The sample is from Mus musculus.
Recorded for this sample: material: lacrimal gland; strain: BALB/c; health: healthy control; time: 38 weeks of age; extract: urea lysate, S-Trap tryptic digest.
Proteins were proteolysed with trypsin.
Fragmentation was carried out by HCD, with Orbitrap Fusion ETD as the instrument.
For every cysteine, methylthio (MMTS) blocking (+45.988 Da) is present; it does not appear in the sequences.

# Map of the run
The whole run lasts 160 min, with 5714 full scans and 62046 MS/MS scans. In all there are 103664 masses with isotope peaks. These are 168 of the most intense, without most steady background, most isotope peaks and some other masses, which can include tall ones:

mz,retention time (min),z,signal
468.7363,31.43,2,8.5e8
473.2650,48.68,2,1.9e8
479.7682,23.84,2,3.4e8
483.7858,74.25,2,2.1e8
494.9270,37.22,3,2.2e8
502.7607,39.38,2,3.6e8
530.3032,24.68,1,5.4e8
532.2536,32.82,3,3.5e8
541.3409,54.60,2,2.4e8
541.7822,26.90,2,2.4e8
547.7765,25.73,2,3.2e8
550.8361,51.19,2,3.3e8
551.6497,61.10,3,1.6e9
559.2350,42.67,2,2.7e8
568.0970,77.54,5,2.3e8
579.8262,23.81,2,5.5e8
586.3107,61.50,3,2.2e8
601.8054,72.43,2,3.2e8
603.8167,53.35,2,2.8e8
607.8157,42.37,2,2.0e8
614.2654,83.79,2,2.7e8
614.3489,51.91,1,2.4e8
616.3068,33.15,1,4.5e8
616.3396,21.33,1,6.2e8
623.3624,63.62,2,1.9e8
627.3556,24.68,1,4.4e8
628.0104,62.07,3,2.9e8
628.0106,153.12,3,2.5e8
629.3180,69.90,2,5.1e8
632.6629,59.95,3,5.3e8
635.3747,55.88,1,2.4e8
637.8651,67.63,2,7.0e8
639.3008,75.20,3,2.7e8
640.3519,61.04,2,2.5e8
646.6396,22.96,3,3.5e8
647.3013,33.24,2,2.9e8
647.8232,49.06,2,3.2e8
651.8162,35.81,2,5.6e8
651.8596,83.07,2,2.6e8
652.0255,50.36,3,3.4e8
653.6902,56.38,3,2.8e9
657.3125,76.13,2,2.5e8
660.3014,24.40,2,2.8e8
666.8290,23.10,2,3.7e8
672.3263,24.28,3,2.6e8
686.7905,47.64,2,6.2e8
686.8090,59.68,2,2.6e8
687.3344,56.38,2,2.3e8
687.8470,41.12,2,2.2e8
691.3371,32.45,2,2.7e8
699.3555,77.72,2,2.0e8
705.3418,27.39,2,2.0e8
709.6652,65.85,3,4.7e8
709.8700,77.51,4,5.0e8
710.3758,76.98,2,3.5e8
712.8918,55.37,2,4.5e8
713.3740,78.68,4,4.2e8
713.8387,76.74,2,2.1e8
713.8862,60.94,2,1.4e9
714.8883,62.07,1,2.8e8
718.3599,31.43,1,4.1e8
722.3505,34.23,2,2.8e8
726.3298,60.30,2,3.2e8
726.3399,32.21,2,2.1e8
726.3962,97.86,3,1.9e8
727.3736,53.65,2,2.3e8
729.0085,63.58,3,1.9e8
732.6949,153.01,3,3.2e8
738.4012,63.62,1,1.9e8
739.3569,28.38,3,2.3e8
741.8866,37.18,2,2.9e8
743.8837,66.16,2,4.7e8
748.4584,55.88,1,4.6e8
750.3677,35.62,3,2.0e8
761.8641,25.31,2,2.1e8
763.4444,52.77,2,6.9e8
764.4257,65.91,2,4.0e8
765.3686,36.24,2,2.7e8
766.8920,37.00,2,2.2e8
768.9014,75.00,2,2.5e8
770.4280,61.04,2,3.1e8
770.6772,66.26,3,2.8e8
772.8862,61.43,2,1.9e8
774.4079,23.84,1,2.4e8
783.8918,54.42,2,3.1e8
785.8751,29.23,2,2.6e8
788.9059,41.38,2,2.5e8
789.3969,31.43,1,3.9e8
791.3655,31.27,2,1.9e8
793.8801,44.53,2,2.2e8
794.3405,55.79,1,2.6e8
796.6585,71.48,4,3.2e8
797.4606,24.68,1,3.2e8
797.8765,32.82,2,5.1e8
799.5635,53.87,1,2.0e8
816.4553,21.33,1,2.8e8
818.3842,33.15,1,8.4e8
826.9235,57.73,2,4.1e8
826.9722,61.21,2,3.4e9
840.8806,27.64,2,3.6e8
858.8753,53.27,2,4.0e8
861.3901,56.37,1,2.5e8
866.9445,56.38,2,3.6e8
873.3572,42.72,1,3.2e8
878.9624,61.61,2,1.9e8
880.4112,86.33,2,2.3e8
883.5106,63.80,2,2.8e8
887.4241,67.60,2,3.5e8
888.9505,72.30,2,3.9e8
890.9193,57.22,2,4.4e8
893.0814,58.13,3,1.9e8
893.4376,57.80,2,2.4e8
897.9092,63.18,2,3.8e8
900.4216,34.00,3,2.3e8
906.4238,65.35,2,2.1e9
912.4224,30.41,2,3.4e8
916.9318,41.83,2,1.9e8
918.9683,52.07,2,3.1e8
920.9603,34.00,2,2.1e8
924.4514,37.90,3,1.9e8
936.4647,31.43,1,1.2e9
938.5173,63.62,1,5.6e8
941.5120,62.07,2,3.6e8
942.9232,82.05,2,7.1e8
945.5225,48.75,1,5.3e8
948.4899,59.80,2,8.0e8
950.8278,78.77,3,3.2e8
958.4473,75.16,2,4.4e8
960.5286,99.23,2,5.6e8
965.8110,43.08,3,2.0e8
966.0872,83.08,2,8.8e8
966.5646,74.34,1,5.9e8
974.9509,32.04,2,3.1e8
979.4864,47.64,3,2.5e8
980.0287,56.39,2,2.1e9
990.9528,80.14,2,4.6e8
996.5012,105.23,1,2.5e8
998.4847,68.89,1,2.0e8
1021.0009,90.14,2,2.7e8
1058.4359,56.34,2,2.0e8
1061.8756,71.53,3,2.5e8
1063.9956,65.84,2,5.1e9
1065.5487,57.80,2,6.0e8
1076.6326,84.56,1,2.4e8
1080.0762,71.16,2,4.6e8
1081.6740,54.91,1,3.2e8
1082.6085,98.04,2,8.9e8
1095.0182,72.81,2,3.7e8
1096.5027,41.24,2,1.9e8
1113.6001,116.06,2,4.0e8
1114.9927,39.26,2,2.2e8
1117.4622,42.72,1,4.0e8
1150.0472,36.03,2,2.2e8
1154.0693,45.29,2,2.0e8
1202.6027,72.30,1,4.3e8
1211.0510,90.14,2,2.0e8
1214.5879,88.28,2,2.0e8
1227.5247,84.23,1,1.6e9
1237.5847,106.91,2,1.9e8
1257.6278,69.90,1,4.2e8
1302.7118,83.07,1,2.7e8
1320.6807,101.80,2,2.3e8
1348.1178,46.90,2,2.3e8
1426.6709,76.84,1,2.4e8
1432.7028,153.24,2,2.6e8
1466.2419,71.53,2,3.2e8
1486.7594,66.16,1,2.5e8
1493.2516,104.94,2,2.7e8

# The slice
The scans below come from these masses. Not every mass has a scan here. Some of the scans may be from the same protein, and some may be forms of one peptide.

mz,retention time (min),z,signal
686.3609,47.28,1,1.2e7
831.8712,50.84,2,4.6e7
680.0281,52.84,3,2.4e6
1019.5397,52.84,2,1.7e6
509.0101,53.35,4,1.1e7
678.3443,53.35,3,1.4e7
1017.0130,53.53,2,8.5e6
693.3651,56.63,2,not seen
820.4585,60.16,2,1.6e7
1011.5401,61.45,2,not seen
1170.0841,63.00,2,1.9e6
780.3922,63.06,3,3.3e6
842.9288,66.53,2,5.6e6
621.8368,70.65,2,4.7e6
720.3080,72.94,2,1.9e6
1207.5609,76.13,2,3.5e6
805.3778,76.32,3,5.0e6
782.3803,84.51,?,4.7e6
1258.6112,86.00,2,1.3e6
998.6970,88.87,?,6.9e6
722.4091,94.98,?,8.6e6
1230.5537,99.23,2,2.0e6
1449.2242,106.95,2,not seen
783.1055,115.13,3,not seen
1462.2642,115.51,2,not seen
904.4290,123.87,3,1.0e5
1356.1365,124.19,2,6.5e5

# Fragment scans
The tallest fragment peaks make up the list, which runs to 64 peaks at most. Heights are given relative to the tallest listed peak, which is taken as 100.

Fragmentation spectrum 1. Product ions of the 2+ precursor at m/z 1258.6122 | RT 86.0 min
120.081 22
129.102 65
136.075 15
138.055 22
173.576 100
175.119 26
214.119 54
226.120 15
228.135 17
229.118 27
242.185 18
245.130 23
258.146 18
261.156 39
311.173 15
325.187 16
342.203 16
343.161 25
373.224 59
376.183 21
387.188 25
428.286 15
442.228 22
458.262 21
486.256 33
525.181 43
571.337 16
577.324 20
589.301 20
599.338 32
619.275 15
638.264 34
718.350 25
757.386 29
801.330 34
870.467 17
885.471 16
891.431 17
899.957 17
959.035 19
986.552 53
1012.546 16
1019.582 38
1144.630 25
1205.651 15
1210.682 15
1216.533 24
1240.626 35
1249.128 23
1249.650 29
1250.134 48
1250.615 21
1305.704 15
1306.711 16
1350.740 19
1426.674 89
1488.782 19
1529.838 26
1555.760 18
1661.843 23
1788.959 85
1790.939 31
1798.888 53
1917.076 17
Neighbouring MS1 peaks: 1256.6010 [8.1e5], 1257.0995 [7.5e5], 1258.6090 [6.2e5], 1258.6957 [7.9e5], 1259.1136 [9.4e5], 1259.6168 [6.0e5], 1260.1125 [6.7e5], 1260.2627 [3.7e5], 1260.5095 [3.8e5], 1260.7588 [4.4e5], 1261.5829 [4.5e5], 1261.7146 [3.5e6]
Possible peptides:
1. VNIDFEPFKPINTSLYLCDNK - 99%
Source protein: Eukaryotic peptide chain release factor subunit 1 (Etf1, Q8BWY3)
Fragment ions:
261.156: y2
376.183: y3
525.181: y4
638.264: y5
801.330: y6
1216.533: y10
1426.674: y12
1798.888: y15
899.957: y15++
214.119: b2
442.228: b4
589.301: b5
718.350: b6
129.102: y1-H2O
891.431: y15-NH3++
325.187: int. PIN
343.161: int. NID
373.224: int. PFK
120.081: imm F
136.075: imm Y

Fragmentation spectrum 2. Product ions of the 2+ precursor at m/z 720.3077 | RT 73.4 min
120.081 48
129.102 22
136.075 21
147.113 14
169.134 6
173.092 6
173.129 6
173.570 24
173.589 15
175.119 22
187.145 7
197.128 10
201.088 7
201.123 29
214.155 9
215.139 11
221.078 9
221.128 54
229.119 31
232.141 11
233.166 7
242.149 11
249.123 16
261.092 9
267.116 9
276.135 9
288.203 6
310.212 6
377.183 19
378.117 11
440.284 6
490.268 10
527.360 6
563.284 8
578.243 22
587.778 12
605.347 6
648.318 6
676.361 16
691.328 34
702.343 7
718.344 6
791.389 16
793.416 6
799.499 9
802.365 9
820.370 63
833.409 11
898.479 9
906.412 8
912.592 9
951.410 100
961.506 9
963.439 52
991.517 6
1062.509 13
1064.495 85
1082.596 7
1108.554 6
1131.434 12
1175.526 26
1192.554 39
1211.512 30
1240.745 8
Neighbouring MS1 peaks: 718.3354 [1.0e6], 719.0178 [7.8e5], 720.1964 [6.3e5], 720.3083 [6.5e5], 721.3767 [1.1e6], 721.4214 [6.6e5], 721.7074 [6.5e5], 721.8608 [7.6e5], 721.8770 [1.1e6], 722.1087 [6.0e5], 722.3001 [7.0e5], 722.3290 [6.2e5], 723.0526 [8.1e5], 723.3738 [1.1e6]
Possible peptides:
1. VECVGDDIAWMR - 99%
Source protein: Phosphoenolpyruvate carboxykinase [GTP], mitochondrial (Pck2, Q8BH04)
Fragment ions:
175.119: y1
563.284: y4
676.361: y5
791.389: y6
906.412: y7
963.439: y8
1062.509: y9
1211.512: y10
229.119: b2
378.117: b3
201.123: a2

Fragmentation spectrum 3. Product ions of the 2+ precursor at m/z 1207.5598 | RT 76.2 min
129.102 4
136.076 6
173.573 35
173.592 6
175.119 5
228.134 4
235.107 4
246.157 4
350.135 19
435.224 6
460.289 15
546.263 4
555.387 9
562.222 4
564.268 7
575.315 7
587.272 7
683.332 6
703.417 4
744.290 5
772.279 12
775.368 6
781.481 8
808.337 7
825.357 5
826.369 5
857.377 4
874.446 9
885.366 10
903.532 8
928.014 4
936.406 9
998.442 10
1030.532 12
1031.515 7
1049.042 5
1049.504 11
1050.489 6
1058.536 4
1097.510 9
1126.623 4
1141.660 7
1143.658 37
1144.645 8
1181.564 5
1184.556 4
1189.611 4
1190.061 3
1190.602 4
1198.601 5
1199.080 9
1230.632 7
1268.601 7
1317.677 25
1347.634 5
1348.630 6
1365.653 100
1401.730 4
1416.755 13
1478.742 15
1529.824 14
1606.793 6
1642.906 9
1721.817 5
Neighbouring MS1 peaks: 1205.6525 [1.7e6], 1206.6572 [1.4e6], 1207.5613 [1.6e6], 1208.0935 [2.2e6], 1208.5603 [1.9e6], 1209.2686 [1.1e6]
Possible peptides:
1. YADLTEDQLPSCESLKDTIAR - 99%
Source protein: Phosphoglycerate mutase 1 (Pgam1, Q9DBJ1)
Fragment ions:
175.119: y1
246.157: y2
460.289: y4
575.315: y5
703.417: y6
903.532: y8
1181.564: y10
1268.601: y11
1365.653: y12
683.332: y12++
1478.742: y13
1606.793: y14
1721.817: y15
235.107: b2
350.135: b3
564.268: b5
808.337: b7
936.406: b8
1347.634: y12-H2O
1348.630: y12-NH3
546.263: b5-H2O
136.076: imm Y
Probable co-eluting peptide: STEPCAHLLVSSIGVVGTAEQNR, charge 2, m/z 1207.59; its peaks: b7 772.279, y7 775.368, y8 874.446, b8 885.366, b9 998.442, y10 1030.532, b10 1097.510, y13 1317.677, y14 1416.755, y15 1529.824, y16 1642.906

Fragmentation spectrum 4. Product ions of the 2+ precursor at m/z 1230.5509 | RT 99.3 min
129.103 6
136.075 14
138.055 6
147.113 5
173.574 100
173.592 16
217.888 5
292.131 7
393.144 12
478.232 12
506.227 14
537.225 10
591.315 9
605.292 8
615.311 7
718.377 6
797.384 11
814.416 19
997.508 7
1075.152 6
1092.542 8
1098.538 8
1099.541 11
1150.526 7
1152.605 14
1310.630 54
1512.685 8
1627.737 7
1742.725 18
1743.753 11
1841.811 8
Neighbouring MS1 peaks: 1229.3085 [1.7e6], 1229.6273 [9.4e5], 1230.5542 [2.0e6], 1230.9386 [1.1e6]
Possible peptides:
1. LN(deam)GGYLVDDSDPDTSLFINVCR - 90%
Source protein: Cation-independent mannose-6-phosphate receptor (Igf2r, Q07113)
Fragment ions:
537.225: y4
797.384: y6
997.508: y8
1098.538: y9
1310.630: y11
1512.685: y13
1627.737: y14
1742.725: y15
1841.811: y16
506.227: b5
718.377: b7
478.232: a5
393.144: int. N(deam)GGY
136.075: imm Y

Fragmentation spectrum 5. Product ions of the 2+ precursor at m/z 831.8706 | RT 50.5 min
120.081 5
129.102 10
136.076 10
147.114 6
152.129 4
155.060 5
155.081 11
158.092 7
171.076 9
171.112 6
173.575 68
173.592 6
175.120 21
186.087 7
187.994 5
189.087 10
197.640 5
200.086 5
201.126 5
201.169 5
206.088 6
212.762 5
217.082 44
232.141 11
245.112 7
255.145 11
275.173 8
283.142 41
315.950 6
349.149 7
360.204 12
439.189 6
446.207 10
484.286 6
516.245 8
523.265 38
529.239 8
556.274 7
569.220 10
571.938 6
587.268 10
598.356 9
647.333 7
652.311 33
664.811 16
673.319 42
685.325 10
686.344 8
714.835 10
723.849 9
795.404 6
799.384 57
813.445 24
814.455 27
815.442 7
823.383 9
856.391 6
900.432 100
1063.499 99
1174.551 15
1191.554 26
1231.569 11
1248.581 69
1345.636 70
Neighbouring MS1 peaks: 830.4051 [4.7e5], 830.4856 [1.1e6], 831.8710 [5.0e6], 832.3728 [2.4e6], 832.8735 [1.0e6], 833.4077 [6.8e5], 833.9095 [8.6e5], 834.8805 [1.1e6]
Possible peptides:
1. TDTPGQYTFEYQGR - 99%
Source protein: Lipocalin 11 (Lcn11, A2BHR2)
Fragment ions:
175.120: y1
232.141: y2
360.204: y3
523.265: y4
652.311: y5
799.384: y6
900.432: y7
1063.499: y8
1191.554: y9
1248.581: y10
1345.636: y11
673.319: y11++
723.849: y12++
217.082: b2
158.092: y1-NH3
587.268: y9-H2O++
1231.569: y10-NH3
664.811: y11-NH3++
714.835: y12-H2O++
189.087: a2
283.142: int. PGQ
446.207: int. PGQY
120.081: imm F
136.076: imm Y

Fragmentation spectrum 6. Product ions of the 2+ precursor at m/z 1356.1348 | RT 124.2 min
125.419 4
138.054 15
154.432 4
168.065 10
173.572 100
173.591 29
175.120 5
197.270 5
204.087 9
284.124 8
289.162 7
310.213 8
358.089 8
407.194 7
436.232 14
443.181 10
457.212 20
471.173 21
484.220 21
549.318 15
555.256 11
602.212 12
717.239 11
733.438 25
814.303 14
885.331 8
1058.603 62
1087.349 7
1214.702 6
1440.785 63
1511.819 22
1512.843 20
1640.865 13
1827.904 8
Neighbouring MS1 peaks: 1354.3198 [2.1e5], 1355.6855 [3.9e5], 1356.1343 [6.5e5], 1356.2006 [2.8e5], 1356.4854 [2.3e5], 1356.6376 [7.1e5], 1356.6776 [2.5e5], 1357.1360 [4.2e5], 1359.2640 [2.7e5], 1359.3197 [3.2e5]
Possible peptides:
1. (pyro)-QCPIMDPAWEAPEGVPIDAIIFGGR - 99%
Source protein: Phosphoenolpyruvate carboxykinase [GTP], mitochondrial (Pck2, Q8BH04)
Fragment ions:
175.120: y1
289.162: y3
436.232: y4
549.318: y5
733.438: y7
1058.603: y10
1214.702: y12
1440.785: y14
1511.819: y15
1640.865: y16
358.089: b3
471.173: b4
602.212: b5
717.239: b6
814.303: b7
885.331: b8
443.181: a4
284.124: int. DPA
310.213: int. VPI
457.212: int. PIMD
484.220: int. PAWE
555.256: int. PAWEA

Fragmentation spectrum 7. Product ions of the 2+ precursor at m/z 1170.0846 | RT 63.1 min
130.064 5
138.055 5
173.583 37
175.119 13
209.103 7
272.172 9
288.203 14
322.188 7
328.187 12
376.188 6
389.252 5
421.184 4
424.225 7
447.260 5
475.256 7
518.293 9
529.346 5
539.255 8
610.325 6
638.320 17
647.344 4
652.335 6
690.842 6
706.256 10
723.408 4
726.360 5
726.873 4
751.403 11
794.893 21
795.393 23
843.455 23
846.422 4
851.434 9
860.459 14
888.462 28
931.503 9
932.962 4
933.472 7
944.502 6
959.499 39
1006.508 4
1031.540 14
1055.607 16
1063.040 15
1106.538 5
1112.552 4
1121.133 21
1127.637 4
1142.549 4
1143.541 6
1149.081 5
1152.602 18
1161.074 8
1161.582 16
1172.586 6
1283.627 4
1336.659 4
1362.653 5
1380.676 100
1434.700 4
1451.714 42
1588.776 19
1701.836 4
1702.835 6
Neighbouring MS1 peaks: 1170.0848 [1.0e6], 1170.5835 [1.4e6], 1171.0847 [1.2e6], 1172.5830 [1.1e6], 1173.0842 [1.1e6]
Possible peptides:
1. VDLFYLHAPDHSTPVEETLR - 99%
Source protein: Aflatoxin B1 aldehyde reductase member 2 (Akr7a2, Q8CG76)
Fragment ions:
175.119: y1
288.203: y2
389.252: y3
518.293: y4
647.344: y5
843.455: y7
944.502: y8
1031.540: y9
1283.627: y11
1380.676: y12
690.842: y12++
1451.714: y13
726.360: y13++
1588.776: y14
794.893: y14++
851.434: y15++
932.962: y16++
1006.508: y17++
1063.040: y18++
328.187: b3
475.256: b4
638.320: b5
751.403: b6
888.462: b7
959.499: b8
1362.653: y12-H2O
1434.700: y13-NH3
447.260: a4
610.325: a5
723.408: a6
931.503: a8
1161.074: prec-H2O++
1161.582: prec-NH3++
209.103: int. HA
322.188: int. LHA
376.188: int. DLF
421.184: int. HAPD
424.225: int. LFY
795.393: y14++ isotope

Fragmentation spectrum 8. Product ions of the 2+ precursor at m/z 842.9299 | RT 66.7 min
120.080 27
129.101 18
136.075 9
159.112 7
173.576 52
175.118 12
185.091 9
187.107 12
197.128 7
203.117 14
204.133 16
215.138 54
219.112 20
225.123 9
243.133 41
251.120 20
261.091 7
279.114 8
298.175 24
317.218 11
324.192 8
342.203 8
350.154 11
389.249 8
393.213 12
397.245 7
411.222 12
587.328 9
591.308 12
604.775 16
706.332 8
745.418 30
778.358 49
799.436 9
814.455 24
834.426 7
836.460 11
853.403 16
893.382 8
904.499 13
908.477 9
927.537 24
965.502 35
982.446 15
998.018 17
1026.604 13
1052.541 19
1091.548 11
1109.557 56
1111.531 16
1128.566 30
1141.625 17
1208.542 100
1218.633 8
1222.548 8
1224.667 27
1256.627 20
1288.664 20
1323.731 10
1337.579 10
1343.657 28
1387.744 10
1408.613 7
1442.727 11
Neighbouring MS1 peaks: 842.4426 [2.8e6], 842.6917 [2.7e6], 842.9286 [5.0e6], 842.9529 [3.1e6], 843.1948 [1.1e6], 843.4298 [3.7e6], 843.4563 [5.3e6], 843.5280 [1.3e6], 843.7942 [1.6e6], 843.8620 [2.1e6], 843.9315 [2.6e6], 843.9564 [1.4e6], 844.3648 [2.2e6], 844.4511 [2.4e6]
Possible peptides:
1. EIVSFGSGYGGNSLLGK - 99%
Source protein: Phosphoenolpyruvate carboxykinase [GTP], mitochondrial (Pck2, Q8BH04)
Fragment ions:
204.133: y2
317.218: y3
745.418: y8
908.477: y9
965.502: y10
1052.541: y11
1109.557: y12
1256.627: y13
1343.657: y14
1442.727: y15
243.133: b2
342.203: b3
129.101: y1-H2O
187.107: y2-NH3
1091.548: y12-H2O
225.123: b2-H2O
324.192: b3-H2O
411.222: b4-H2O
215.138: a2
834.426: prec-NH3++
120.080: imm F
136.075: imm Y

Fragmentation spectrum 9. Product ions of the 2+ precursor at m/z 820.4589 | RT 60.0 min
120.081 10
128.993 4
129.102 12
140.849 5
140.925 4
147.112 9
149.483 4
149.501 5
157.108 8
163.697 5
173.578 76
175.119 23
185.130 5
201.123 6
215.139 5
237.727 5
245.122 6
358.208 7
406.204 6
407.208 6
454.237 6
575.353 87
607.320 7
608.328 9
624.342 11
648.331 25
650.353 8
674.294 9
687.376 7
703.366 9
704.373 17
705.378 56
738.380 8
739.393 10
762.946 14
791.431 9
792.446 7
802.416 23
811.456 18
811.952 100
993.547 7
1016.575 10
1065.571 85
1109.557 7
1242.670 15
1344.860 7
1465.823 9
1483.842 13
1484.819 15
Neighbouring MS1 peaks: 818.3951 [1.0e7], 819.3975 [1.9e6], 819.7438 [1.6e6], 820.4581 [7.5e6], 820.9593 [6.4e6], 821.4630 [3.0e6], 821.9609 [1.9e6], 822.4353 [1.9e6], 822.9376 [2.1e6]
Possible peptides:
1. RGIAPENIVDLSLSR - 90%
Source protein: Lipocalin 11 (Lcn11, A2BHR2)
Fragment ions:
175.119: y1
575.353: y5
1016.575: y9
1242.670: y11
624.342: b6
1065.571: b10
157.108: y1-H2O
245.122: y2-NH3
358.208: y3-NH3
705.378: y13-NH3++
607.320: b6-NH3
811.456: prec-H2O++
811.952: prec-NH3++
185.130: int. IA
201.123: int. LS

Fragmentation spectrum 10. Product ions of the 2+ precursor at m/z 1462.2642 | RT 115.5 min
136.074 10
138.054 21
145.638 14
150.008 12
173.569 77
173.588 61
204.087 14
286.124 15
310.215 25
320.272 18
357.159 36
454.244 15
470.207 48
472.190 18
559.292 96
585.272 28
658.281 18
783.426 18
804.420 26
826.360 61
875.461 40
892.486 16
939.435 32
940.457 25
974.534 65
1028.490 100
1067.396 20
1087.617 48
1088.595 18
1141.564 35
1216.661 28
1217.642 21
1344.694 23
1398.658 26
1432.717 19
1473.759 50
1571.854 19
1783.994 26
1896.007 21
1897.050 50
Possible peptides:
1. HVPEEVLAVLEQEPIVLPAWDPMGALA - 90%
Source protein: Bleomycin hydrolase (Blmh, Q8R016)
Fragment ions:
559.292: y6
1028.490: y10
1141.564: y11
804.420: b7
875.461: b8
974.534: b9
1087.617: b10
1216.661: b11
1473.759: b13
286.124: int. PMG
310.215: int. PIV
357.159: int. PMGA
470.207: int. PAWD

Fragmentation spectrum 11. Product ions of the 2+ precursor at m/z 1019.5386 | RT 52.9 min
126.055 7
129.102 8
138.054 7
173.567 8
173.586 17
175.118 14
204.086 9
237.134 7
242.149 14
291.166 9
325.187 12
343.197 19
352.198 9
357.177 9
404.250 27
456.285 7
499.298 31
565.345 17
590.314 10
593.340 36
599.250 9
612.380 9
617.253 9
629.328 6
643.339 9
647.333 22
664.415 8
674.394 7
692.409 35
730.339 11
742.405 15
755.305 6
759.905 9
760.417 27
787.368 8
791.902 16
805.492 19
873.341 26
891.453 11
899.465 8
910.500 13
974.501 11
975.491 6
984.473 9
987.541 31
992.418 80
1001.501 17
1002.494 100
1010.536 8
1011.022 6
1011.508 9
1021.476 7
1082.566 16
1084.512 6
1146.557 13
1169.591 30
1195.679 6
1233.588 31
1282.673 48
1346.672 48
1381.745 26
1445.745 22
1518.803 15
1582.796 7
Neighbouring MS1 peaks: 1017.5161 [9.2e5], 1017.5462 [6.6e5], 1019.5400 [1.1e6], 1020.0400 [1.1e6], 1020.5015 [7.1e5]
Possible peptides:
1. IQTLHVLSGDM(ox)SQLPAGVR - 99%
Source protein: Phosphoenolpyruvate carboxykinase [GTP], mitochondrial (Pck2, Q8BH04)
Fragment ions:
175.118: y1
499.298: y5
612.380: y6
974.501: y9
1146.557: y11
1233.588: y12
1346.672: y13
1445.745: y14
1582.796: y15
791.902: y15++
242.149: b2
343.197: b3
456.285: b4
593.340: b5
692.409: b6
805.492: b7
1169.591: y12-CH4SO
1282.673: y13-CH4SO
1381.745: y14-CH4SO
1518.803: y15-CH4SO
759.905: y15-CH4SO++
325.187: b3-H2O
674.394: b6-H2O
565.345: a5
664.415: a6
987.541: prec-CH4SO++
1010.536: prec-H2O++
1011.022: prec-NH3++
352.198: int. TLH

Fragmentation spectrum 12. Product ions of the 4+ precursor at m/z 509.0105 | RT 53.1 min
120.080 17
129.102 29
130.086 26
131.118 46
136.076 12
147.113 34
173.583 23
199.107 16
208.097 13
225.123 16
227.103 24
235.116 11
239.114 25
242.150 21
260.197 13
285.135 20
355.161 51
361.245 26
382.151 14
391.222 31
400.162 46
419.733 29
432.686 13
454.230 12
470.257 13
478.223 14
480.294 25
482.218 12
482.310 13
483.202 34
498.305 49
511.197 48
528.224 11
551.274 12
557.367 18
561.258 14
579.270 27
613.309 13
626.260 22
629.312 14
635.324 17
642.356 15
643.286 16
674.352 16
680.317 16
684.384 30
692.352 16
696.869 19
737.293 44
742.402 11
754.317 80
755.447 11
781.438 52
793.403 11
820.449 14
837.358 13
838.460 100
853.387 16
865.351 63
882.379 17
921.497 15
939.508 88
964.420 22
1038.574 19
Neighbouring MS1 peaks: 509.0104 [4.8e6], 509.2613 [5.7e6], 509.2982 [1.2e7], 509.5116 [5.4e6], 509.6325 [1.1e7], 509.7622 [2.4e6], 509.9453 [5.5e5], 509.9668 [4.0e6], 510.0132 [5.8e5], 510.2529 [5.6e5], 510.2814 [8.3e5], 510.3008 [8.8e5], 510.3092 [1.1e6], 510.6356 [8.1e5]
Possible peptides:
1. LQDFHPEQVTGPWHTLK - 99%
Source protein: Lipocalin 11 (Lcn11, A2BHR2)
Fragment ions:
147.113: y1
260.197: y2
361.245: y3
498.305: y4
684.384: y5
781.438: y6
391.222: y6++
838.460: y7
419.733: y7++
939.508: y8
470.257: y8++
1038.574: y9
696.869: y12++
242.150: b2
129.102: y1-H2O
130.086: y1-NH3
480.294: y4-H2O
820.449: y7-H2O
921.497: y8-H2O
225.123: b2-NH3
355.161: int. PEQ
400.162: int. DFH
454.230: int. PEQV
478.223: int. GPWH
528.224: int. QDFH
120.080: imm F

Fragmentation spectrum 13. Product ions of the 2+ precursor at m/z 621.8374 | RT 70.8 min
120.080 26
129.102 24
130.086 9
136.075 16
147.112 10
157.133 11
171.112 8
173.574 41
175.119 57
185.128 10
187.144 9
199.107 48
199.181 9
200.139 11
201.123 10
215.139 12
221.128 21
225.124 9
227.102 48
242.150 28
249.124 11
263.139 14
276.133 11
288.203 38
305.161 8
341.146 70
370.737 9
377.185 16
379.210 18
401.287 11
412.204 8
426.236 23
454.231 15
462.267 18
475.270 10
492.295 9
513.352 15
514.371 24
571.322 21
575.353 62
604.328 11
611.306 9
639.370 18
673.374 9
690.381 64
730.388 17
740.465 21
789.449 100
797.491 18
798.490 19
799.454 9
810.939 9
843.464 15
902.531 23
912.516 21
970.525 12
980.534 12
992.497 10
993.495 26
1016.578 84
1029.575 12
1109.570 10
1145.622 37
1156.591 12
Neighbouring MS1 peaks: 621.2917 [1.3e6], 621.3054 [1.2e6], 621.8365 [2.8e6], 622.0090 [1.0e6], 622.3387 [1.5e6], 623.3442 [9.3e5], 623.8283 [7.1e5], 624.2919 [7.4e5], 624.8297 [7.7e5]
Against scan 9, the neutral mass is about 397.24 Da lighter. The peaks in common include that scan's y1, y5 and y9. Shifted by that mass: that scan's b6 to 227.102 (b2 here).
Possible peptides:
1. PENIVDLSLSR - 99%
Source protein: Lipocalin 11 (Lcn11, A2BHR2)
Fragment ions:
175.119: y1
462.267: y4
575.353: y5
690.381: y6
789.449: y7
902.531: y8
1016.578: y9
1145.622: y10
227.102: b2
341.146: b3
454.231: b4
199.107: a2
426.236: a4
201.123: int. LS

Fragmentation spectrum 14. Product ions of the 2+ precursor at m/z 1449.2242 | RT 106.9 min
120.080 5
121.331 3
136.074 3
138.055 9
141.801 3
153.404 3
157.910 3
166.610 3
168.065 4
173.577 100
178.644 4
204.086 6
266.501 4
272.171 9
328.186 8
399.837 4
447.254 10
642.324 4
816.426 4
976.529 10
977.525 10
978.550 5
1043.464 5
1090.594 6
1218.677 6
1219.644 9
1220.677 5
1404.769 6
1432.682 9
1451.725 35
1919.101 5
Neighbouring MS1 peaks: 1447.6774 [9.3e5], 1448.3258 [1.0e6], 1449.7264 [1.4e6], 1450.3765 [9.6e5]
Possible peptides:
1. LVDISYGGEN(deam)GFNQAIELSTEVLSNVK - 25%
2. LVDISYGGENGFN(deam)QAIELSTEVLSNVK - 5%
3. LVDISYGGENGFNQAIELSTEVLSN(deam)VK - 5%
These differ only in where the modification sits.
Source protein: Eukaryotic peptide chain release factor subunit 1 (Etf1, Q8BWY3), if the peptide is right
Fragment ions under the best match:
447.254: y4
976.529: y9
1218.677: y11
328.186: b3
120.080: imm F
136.074: imm Y
977.525: y9 isotope

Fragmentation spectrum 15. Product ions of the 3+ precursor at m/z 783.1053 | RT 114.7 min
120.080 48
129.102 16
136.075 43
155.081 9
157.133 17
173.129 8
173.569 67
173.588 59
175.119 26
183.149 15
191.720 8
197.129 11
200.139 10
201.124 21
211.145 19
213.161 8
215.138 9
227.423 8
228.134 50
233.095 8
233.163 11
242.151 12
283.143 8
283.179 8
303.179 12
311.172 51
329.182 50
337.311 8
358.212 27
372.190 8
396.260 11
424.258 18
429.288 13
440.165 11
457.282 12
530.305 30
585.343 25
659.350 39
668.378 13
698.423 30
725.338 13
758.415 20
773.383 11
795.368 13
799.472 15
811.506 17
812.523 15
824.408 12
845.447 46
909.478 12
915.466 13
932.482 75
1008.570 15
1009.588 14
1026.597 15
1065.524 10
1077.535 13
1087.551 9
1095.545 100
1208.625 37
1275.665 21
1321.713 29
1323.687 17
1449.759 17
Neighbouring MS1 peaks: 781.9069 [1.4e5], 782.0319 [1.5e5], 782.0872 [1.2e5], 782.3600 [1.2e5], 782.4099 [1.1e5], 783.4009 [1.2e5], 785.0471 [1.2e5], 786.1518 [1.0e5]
Possible peptides:
1. LNTIPLFVQLLYSSVENIQR - 99%
Source protein: Junction plakoglobin (Jup, Q02257)
Fragment ions:
175.119: y1
303.179: y2
530.305: y4
659.350: y5
758.415: y6
845.447: y7
932.482: y8
1095.545: y9
1208.625: y10
1321.713: y11
1449.759: y12
228.134: b2
329.182: b3
799.472: b7
1026.597: b9
1077.535: y9-H2O
311.172: b3-H2O
424.258: b4-H2O
200.139: a2
183.149: int. IP-CO
197.129: int. TI-H2O
211.145: int. IP
215.138: int. TI
242.151: int. QL
358.212: int. PLF
457.282: int. PLFV
585.343: int. PLFVQ
698.423: int. PLFVQL
120.080: imm F
136.075: imm Y

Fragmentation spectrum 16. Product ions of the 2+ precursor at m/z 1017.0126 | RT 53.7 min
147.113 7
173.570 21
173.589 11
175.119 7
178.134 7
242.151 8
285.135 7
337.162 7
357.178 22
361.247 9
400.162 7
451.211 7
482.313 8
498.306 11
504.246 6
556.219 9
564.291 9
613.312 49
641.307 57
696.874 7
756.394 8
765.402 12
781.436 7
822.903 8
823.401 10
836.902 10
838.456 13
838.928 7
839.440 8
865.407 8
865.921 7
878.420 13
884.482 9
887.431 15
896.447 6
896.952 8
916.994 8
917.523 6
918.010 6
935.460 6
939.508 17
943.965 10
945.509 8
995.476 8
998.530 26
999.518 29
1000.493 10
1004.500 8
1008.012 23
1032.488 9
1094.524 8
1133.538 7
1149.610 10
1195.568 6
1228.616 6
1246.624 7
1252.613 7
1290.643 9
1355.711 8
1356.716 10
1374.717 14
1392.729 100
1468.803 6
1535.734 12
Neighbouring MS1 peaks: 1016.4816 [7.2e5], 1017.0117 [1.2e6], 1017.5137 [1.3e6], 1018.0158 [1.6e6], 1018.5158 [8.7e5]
Same neutral mass as scan 12, in a different charge state. The peaks in common include scan 12's b2, y1, y3, y4, y6, y7, y8 and y12++.
Possible peptides:
1. LQDFHPEQVTGPWHTLK - 99%
Source protein: Lipocalin 11 (Lcn11, A2BHR2)
Fragment ions:
147.113: y1
361.247: y3
498.306: y4
781.436: y6
838.456: y7
939.508: y8
1392.729: y12
696.874: y12++
765.402: y13++
838.928: y14++
896.447: y15++
242.151: b2
357.178: b3
504.246: b4
641.307: b5
995.476: b8
1094.524: b9
1195.568: b10
1252.613: b11
1535.734: b13
836.902: b14++
887.431: b15++
943.965: b16++
1149.610: y10-NH3
1374.717: y12-H2O
756.394: y13-H2O++
878.420: b15-H2O++
935.460: b16-NH3++
613.312: a5
1008.012: prec-H2O++
285.135: int. FH
400.162: int. DFH
896.952: y15++ isotope

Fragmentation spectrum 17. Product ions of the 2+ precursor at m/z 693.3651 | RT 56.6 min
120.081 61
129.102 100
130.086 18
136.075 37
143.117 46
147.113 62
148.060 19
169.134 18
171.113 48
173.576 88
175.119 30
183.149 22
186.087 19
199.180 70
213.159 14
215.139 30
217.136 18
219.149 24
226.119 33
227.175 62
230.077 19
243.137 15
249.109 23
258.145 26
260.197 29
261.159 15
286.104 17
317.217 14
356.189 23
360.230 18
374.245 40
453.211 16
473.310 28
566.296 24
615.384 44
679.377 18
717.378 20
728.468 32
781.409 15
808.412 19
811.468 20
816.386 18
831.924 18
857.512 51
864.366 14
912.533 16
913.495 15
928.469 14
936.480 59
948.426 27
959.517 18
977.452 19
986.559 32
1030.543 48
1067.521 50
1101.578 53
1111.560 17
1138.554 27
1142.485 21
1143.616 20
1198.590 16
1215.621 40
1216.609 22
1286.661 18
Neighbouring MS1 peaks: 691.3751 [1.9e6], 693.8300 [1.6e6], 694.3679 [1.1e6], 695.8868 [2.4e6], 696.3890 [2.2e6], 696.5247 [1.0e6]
Possible peptides: no reliable match

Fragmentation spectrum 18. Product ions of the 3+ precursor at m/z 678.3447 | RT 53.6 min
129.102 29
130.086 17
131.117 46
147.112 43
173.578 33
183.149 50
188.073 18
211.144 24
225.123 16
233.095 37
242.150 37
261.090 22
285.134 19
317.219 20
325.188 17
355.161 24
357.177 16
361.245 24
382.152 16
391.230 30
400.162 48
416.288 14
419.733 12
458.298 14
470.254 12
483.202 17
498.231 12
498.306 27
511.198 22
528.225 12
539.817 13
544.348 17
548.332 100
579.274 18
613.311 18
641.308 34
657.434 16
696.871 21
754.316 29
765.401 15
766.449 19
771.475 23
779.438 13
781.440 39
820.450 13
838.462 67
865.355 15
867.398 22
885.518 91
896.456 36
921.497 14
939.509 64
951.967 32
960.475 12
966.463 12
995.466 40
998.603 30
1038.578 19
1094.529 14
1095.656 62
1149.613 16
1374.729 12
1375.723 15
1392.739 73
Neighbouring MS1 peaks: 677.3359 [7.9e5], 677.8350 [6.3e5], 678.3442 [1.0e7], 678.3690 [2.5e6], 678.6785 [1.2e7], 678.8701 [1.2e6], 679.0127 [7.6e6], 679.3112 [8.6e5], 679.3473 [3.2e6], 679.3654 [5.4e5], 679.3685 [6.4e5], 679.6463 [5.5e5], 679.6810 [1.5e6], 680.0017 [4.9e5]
The same neutral mass as scan 12, in a different charge state and at about the same time. Recurring here: scan 12's y4, y6, y7, y7++, y8, y8++, y9 and y12++.
Possible peptides:
1. LQDFHPEQVTGPWHTLK - 99%
Source protein: Lipocalin 11 (Lcn11, A2BHR2)
Fragment ions:
147.112: y1
361.245: y3
498.306: y4
781.440: y6
838.462: y7
419.733: y7++
939.509: y8
470.254: y8++
1038.578: y9
1392.739: y12
696.871: y12++
765.401: y13++
896.456: y15++
960.475: y16++
242.150: b2
357.177: b3
641.308: b5
867.398: b7
995.466: b8
498.231: b8++
1094.529: b9
129.102: y1-H2O
130.086: y1-NH3
820.450: y7-H2O
921.497: y8-H2O
1149.613: y10-NH3
1374.729: y12-H2O
1375.723: y12-NH3
951.967: y16-NH3++
225.123: b2-NH3
613.311: a5
285.134: int. FH
355.161: int. PEQ
400.162: int. DFH
528.225: int. QDFH

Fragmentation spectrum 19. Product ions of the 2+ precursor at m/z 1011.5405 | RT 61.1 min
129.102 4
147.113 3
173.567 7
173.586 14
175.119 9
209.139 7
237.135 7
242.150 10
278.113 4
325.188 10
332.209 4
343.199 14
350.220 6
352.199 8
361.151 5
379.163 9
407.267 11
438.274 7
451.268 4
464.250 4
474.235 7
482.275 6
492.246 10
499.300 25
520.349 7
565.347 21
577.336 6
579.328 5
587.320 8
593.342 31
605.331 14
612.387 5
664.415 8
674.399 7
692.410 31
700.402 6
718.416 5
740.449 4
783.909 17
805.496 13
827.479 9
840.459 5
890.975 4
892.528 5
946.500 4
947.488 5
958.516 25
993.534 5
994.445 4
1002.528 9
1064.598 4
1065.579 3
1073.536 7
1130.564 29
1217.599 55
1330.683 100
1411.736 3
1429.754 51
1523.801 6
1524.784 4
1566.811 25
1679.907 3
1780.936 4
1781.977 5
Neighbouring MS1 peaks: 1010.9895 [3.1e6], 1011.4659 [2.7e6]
Compared with scan 11, this peptide measures about 16.00 Da lighter. The peaks in common include that scan's b2, b3, b5, b6, b7, y1, y5 and y6. Shifted by that mass: scan 11's y9 to 958.516, y11 to 1130.564, y12 to 1217.599, y13 to 1330.683, y14 to 1429.754.
Possible peptides:
1. IQTLHVLSGDMSQLPAGVR - 99%
Source protein: Phosphoenolpyruvate carboxykinase [GTP], mitochondrial (Pck2, Q8BH04)
Fragment ions:
175.119: y1
499.300: y5
612.387: y6
740.449: y7
827.479: y8
958.516: y9
1073.536: y10
1130.564: y11
1217.599: y12
1330.683: y13
1429.754: y14
1566.811: y15
783.909: y15++
1679.907: y16
840.459: y16++
1780.936: y17
890.975: y17++
242.150: b2
343.199: b3
593.342: b5
692.410: b6
805.496: b7
892.528: b8
1523.801: b14
482.275: y5-NH3
1411.736: y14-H2O
946.500: y18-NH3++
325.188: b3-H2O
438.274: b4-H2O
674.399: b6-H2O
565.347: a5
664.415: a6
209.139: int. HV-CO
237.135: int. HV
350.220: int. LHV
352.199: int. TLH
451.268: int. TLHV

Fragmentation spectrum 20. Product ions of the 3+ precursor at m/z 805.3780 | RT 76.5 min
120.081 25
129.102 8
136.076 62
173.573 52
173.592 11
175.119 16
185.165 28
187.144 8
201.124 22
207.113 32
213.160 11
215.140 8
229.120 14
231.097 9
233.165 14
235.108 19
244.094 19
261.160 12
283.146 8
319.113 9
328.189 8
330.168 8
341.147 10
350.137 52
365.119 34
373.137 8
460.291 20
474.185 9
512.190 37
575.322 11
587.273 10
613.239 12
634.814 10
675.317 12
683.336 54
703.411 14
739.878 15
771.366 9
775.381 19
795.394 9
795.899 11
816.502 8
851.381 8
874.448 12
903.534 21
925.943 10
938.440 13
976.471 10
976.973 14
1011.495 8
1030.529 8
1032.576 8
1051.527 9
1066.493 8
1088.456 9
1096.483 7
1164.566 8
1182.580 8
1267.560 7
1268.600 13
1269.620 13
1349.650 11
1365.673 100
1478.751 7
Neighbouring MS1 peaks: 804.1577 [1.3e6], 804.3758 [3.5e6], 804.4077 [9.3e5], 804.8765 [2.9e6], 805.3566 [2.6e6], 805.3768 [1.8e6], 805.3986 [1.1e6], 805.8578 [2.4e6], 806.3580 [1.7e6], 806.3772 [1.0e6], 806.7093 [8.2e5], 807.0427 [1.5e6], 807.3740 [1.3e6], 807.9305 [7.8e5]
The same neutral mass as scan 3, at another charge and at about the same time. The peaks in common include scan 3's y4, y5, y6, y8, y11, y12, y12++ and y13.
Possible peptides:
1. YADLTEDQLPSCESLKDTIAR - 99%
Source protein: Phosphoglycerate mutase 1 (Pgam1, Q9DBJ1)
Fragment ions:
175.119: y1
460.291: y4
575.322: y5
703.411: y6
816.502: y7
903.534: y8
1032.576: y9
1268.600: y11
634.814: y11++
1365.673: y12
683.336: y12++
1478.751: y13
739.878: y13++
925.943: y16++
976.471: y17++
235.108: b2
350.137: b3
1164.566: y10-NH3
795.394: y14-NH3++
207.113: a2
187.144: int. LT-CO
201.124: int. SL
215.140: int. LT
229.120: int. DL
231.097: int. TE
244.094: int. DQ
330.168: int. DLT
373.137: int. EDQ
474.185: int. TEDQ
136.076: imm Y
795.899: y14-NH3++ isotope
976.973: y17++ isotope

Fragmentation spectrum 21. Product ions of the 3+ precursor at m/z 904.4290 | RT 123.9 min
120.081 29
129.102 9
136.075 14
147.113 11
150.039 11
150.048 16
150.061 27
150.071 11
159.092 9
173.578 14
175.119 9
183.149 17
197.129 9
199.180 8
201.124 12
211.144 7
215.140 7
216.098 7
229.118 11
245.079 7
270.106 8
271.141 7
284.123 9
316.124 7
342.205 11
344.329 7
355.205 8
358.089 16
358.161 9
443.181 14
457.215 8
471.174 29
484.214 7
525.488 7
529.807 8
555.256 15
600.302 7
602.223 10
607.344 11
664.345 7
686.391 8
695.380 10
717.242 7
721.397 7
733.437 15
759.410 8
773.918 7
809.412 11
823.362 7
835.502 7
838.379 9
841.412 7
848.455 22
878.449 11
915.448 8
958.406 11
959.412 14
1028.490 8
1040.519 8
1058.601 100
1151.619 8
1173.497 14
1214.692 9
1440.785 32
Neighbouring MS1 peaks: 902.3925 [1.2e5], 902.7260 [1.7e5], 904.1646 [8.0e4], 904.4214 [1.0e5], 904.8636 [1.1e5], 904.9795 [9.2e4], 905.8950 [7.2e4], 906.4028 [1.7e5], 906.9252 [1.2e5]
The same neutral mass as scan 6, in a different charge state and at about the same time. Recurring here: that scan's b3, b4, b6, y1, y7, y10, y12 and y14.
Possible peptides:
1. (pyro)-QCPIMDPAWEAPEGVPIDAIIFGGR - 90%
Source protein: Phosphoenolpyruvate carboxykinase [GTP], mitochondrial (Pck2, Q8BH04)
Fragment ions:
175.119: y1
733.437: y7
1058.601: y10
529.807: y10++
1214.692: y12
1440.785: y14
358.089: b3
471.174: b4
717.242: b6
443.181: a4
284.123: int. DPA
457.215: int. PIMD
555.256: int. PAWEA
120.081: imm F
159.092: imm W

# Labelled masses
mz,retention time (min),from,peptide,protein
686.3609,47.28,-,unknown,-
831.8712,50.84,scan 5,TDTPGQYTFEYQGR,Lcn11
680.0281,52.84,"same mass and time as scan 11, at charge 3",IQTLHVLSGDM(ox)SQLPAGVR,Pck2
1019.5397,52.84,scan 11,IQTLHVLSGDM(ox)SQLPAGVR,Pck2
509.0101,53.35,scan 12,LQDFHPEQVTGPWHTLK,Lcn11
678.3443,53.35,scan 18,LQDFHPEQVTGPWHTLK,Lcn11
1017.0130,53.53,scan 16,LQDFHPEQVTGPWHTLK,Lcn11
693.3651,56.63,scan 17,unknown,-
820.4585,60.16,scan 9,RGIAPENIVDLSLSR,Lcn11
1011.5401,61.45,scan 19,IQTLHVLSGDMSQLPAGVR,Pck2
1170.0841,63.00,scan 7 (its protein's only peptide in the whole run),VDLFYLHAPDHSTPVEETLR,Akr7a2 (rests on one peptide)
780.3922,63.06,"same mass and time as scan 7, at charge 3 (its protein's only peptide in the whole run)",VDLFYLHAPDHSTPVEETLR,Akr7a2 (rests on one peptide)
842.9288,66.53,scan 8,EIVSFGSGYGGNSLLGK,Pck2
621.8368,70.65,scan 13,PENIVDLSLSR,Lcn11
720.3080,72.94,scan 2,VECVGDDIAWMR,Pck2
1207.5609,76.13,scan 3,YADLTEDQLPSCESLKDTIAR,Pgam1
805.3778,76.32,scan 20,YADLTEDQLPSCESLKDTIAR,Pgam1
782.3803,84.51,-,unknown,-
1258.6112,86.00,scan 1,VNIDFEPFKPINTSLYLCDNK,Etf1
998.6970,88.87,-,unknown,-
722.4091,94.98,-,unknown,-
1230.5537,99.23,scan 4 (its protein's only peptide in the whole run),LN(deam)GGYLVDDSDPDTSLFINVCR,Igf2r (rests on one peptide)
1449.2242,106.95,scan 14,LVDISYGGEN(deam)GFNQAIELSTEVLSNVK (only a guess),"Etf1, if the peptide is right"
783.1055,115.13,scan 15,LNTIPLFVQLLYSSVENIQR,Jup
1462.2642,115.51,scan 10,HVPEEVLAVLEQEPIVLPAWDPMGALA,Blmh
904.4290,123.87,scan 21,(pyro)-QCPIMDPAWEAPEGVPIDAIIFGGR,Pck2
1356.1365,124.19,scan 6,(pyro)-QCPIMDPAWEAPEGVPIDAIIFGGR,Pck2

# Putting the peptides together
- Scans 2, 6, 8, 11, 19 and 21: 4 peptides of Phosphoenolpyruvate carboxykinase [GTP], mitochondrial (Pck2, Q8BH04). These scans cover residues 27-45, 245-261, 323-334 and 430-454 of its 640 residues.
- Scans 5, 9, 12, 13, 16 and 18: 4 peptides of Lipocalin 11 (Lcn11, A2BHR2). These scans cover residues 25-41, 93-106 and 159-173 of its 178 residues.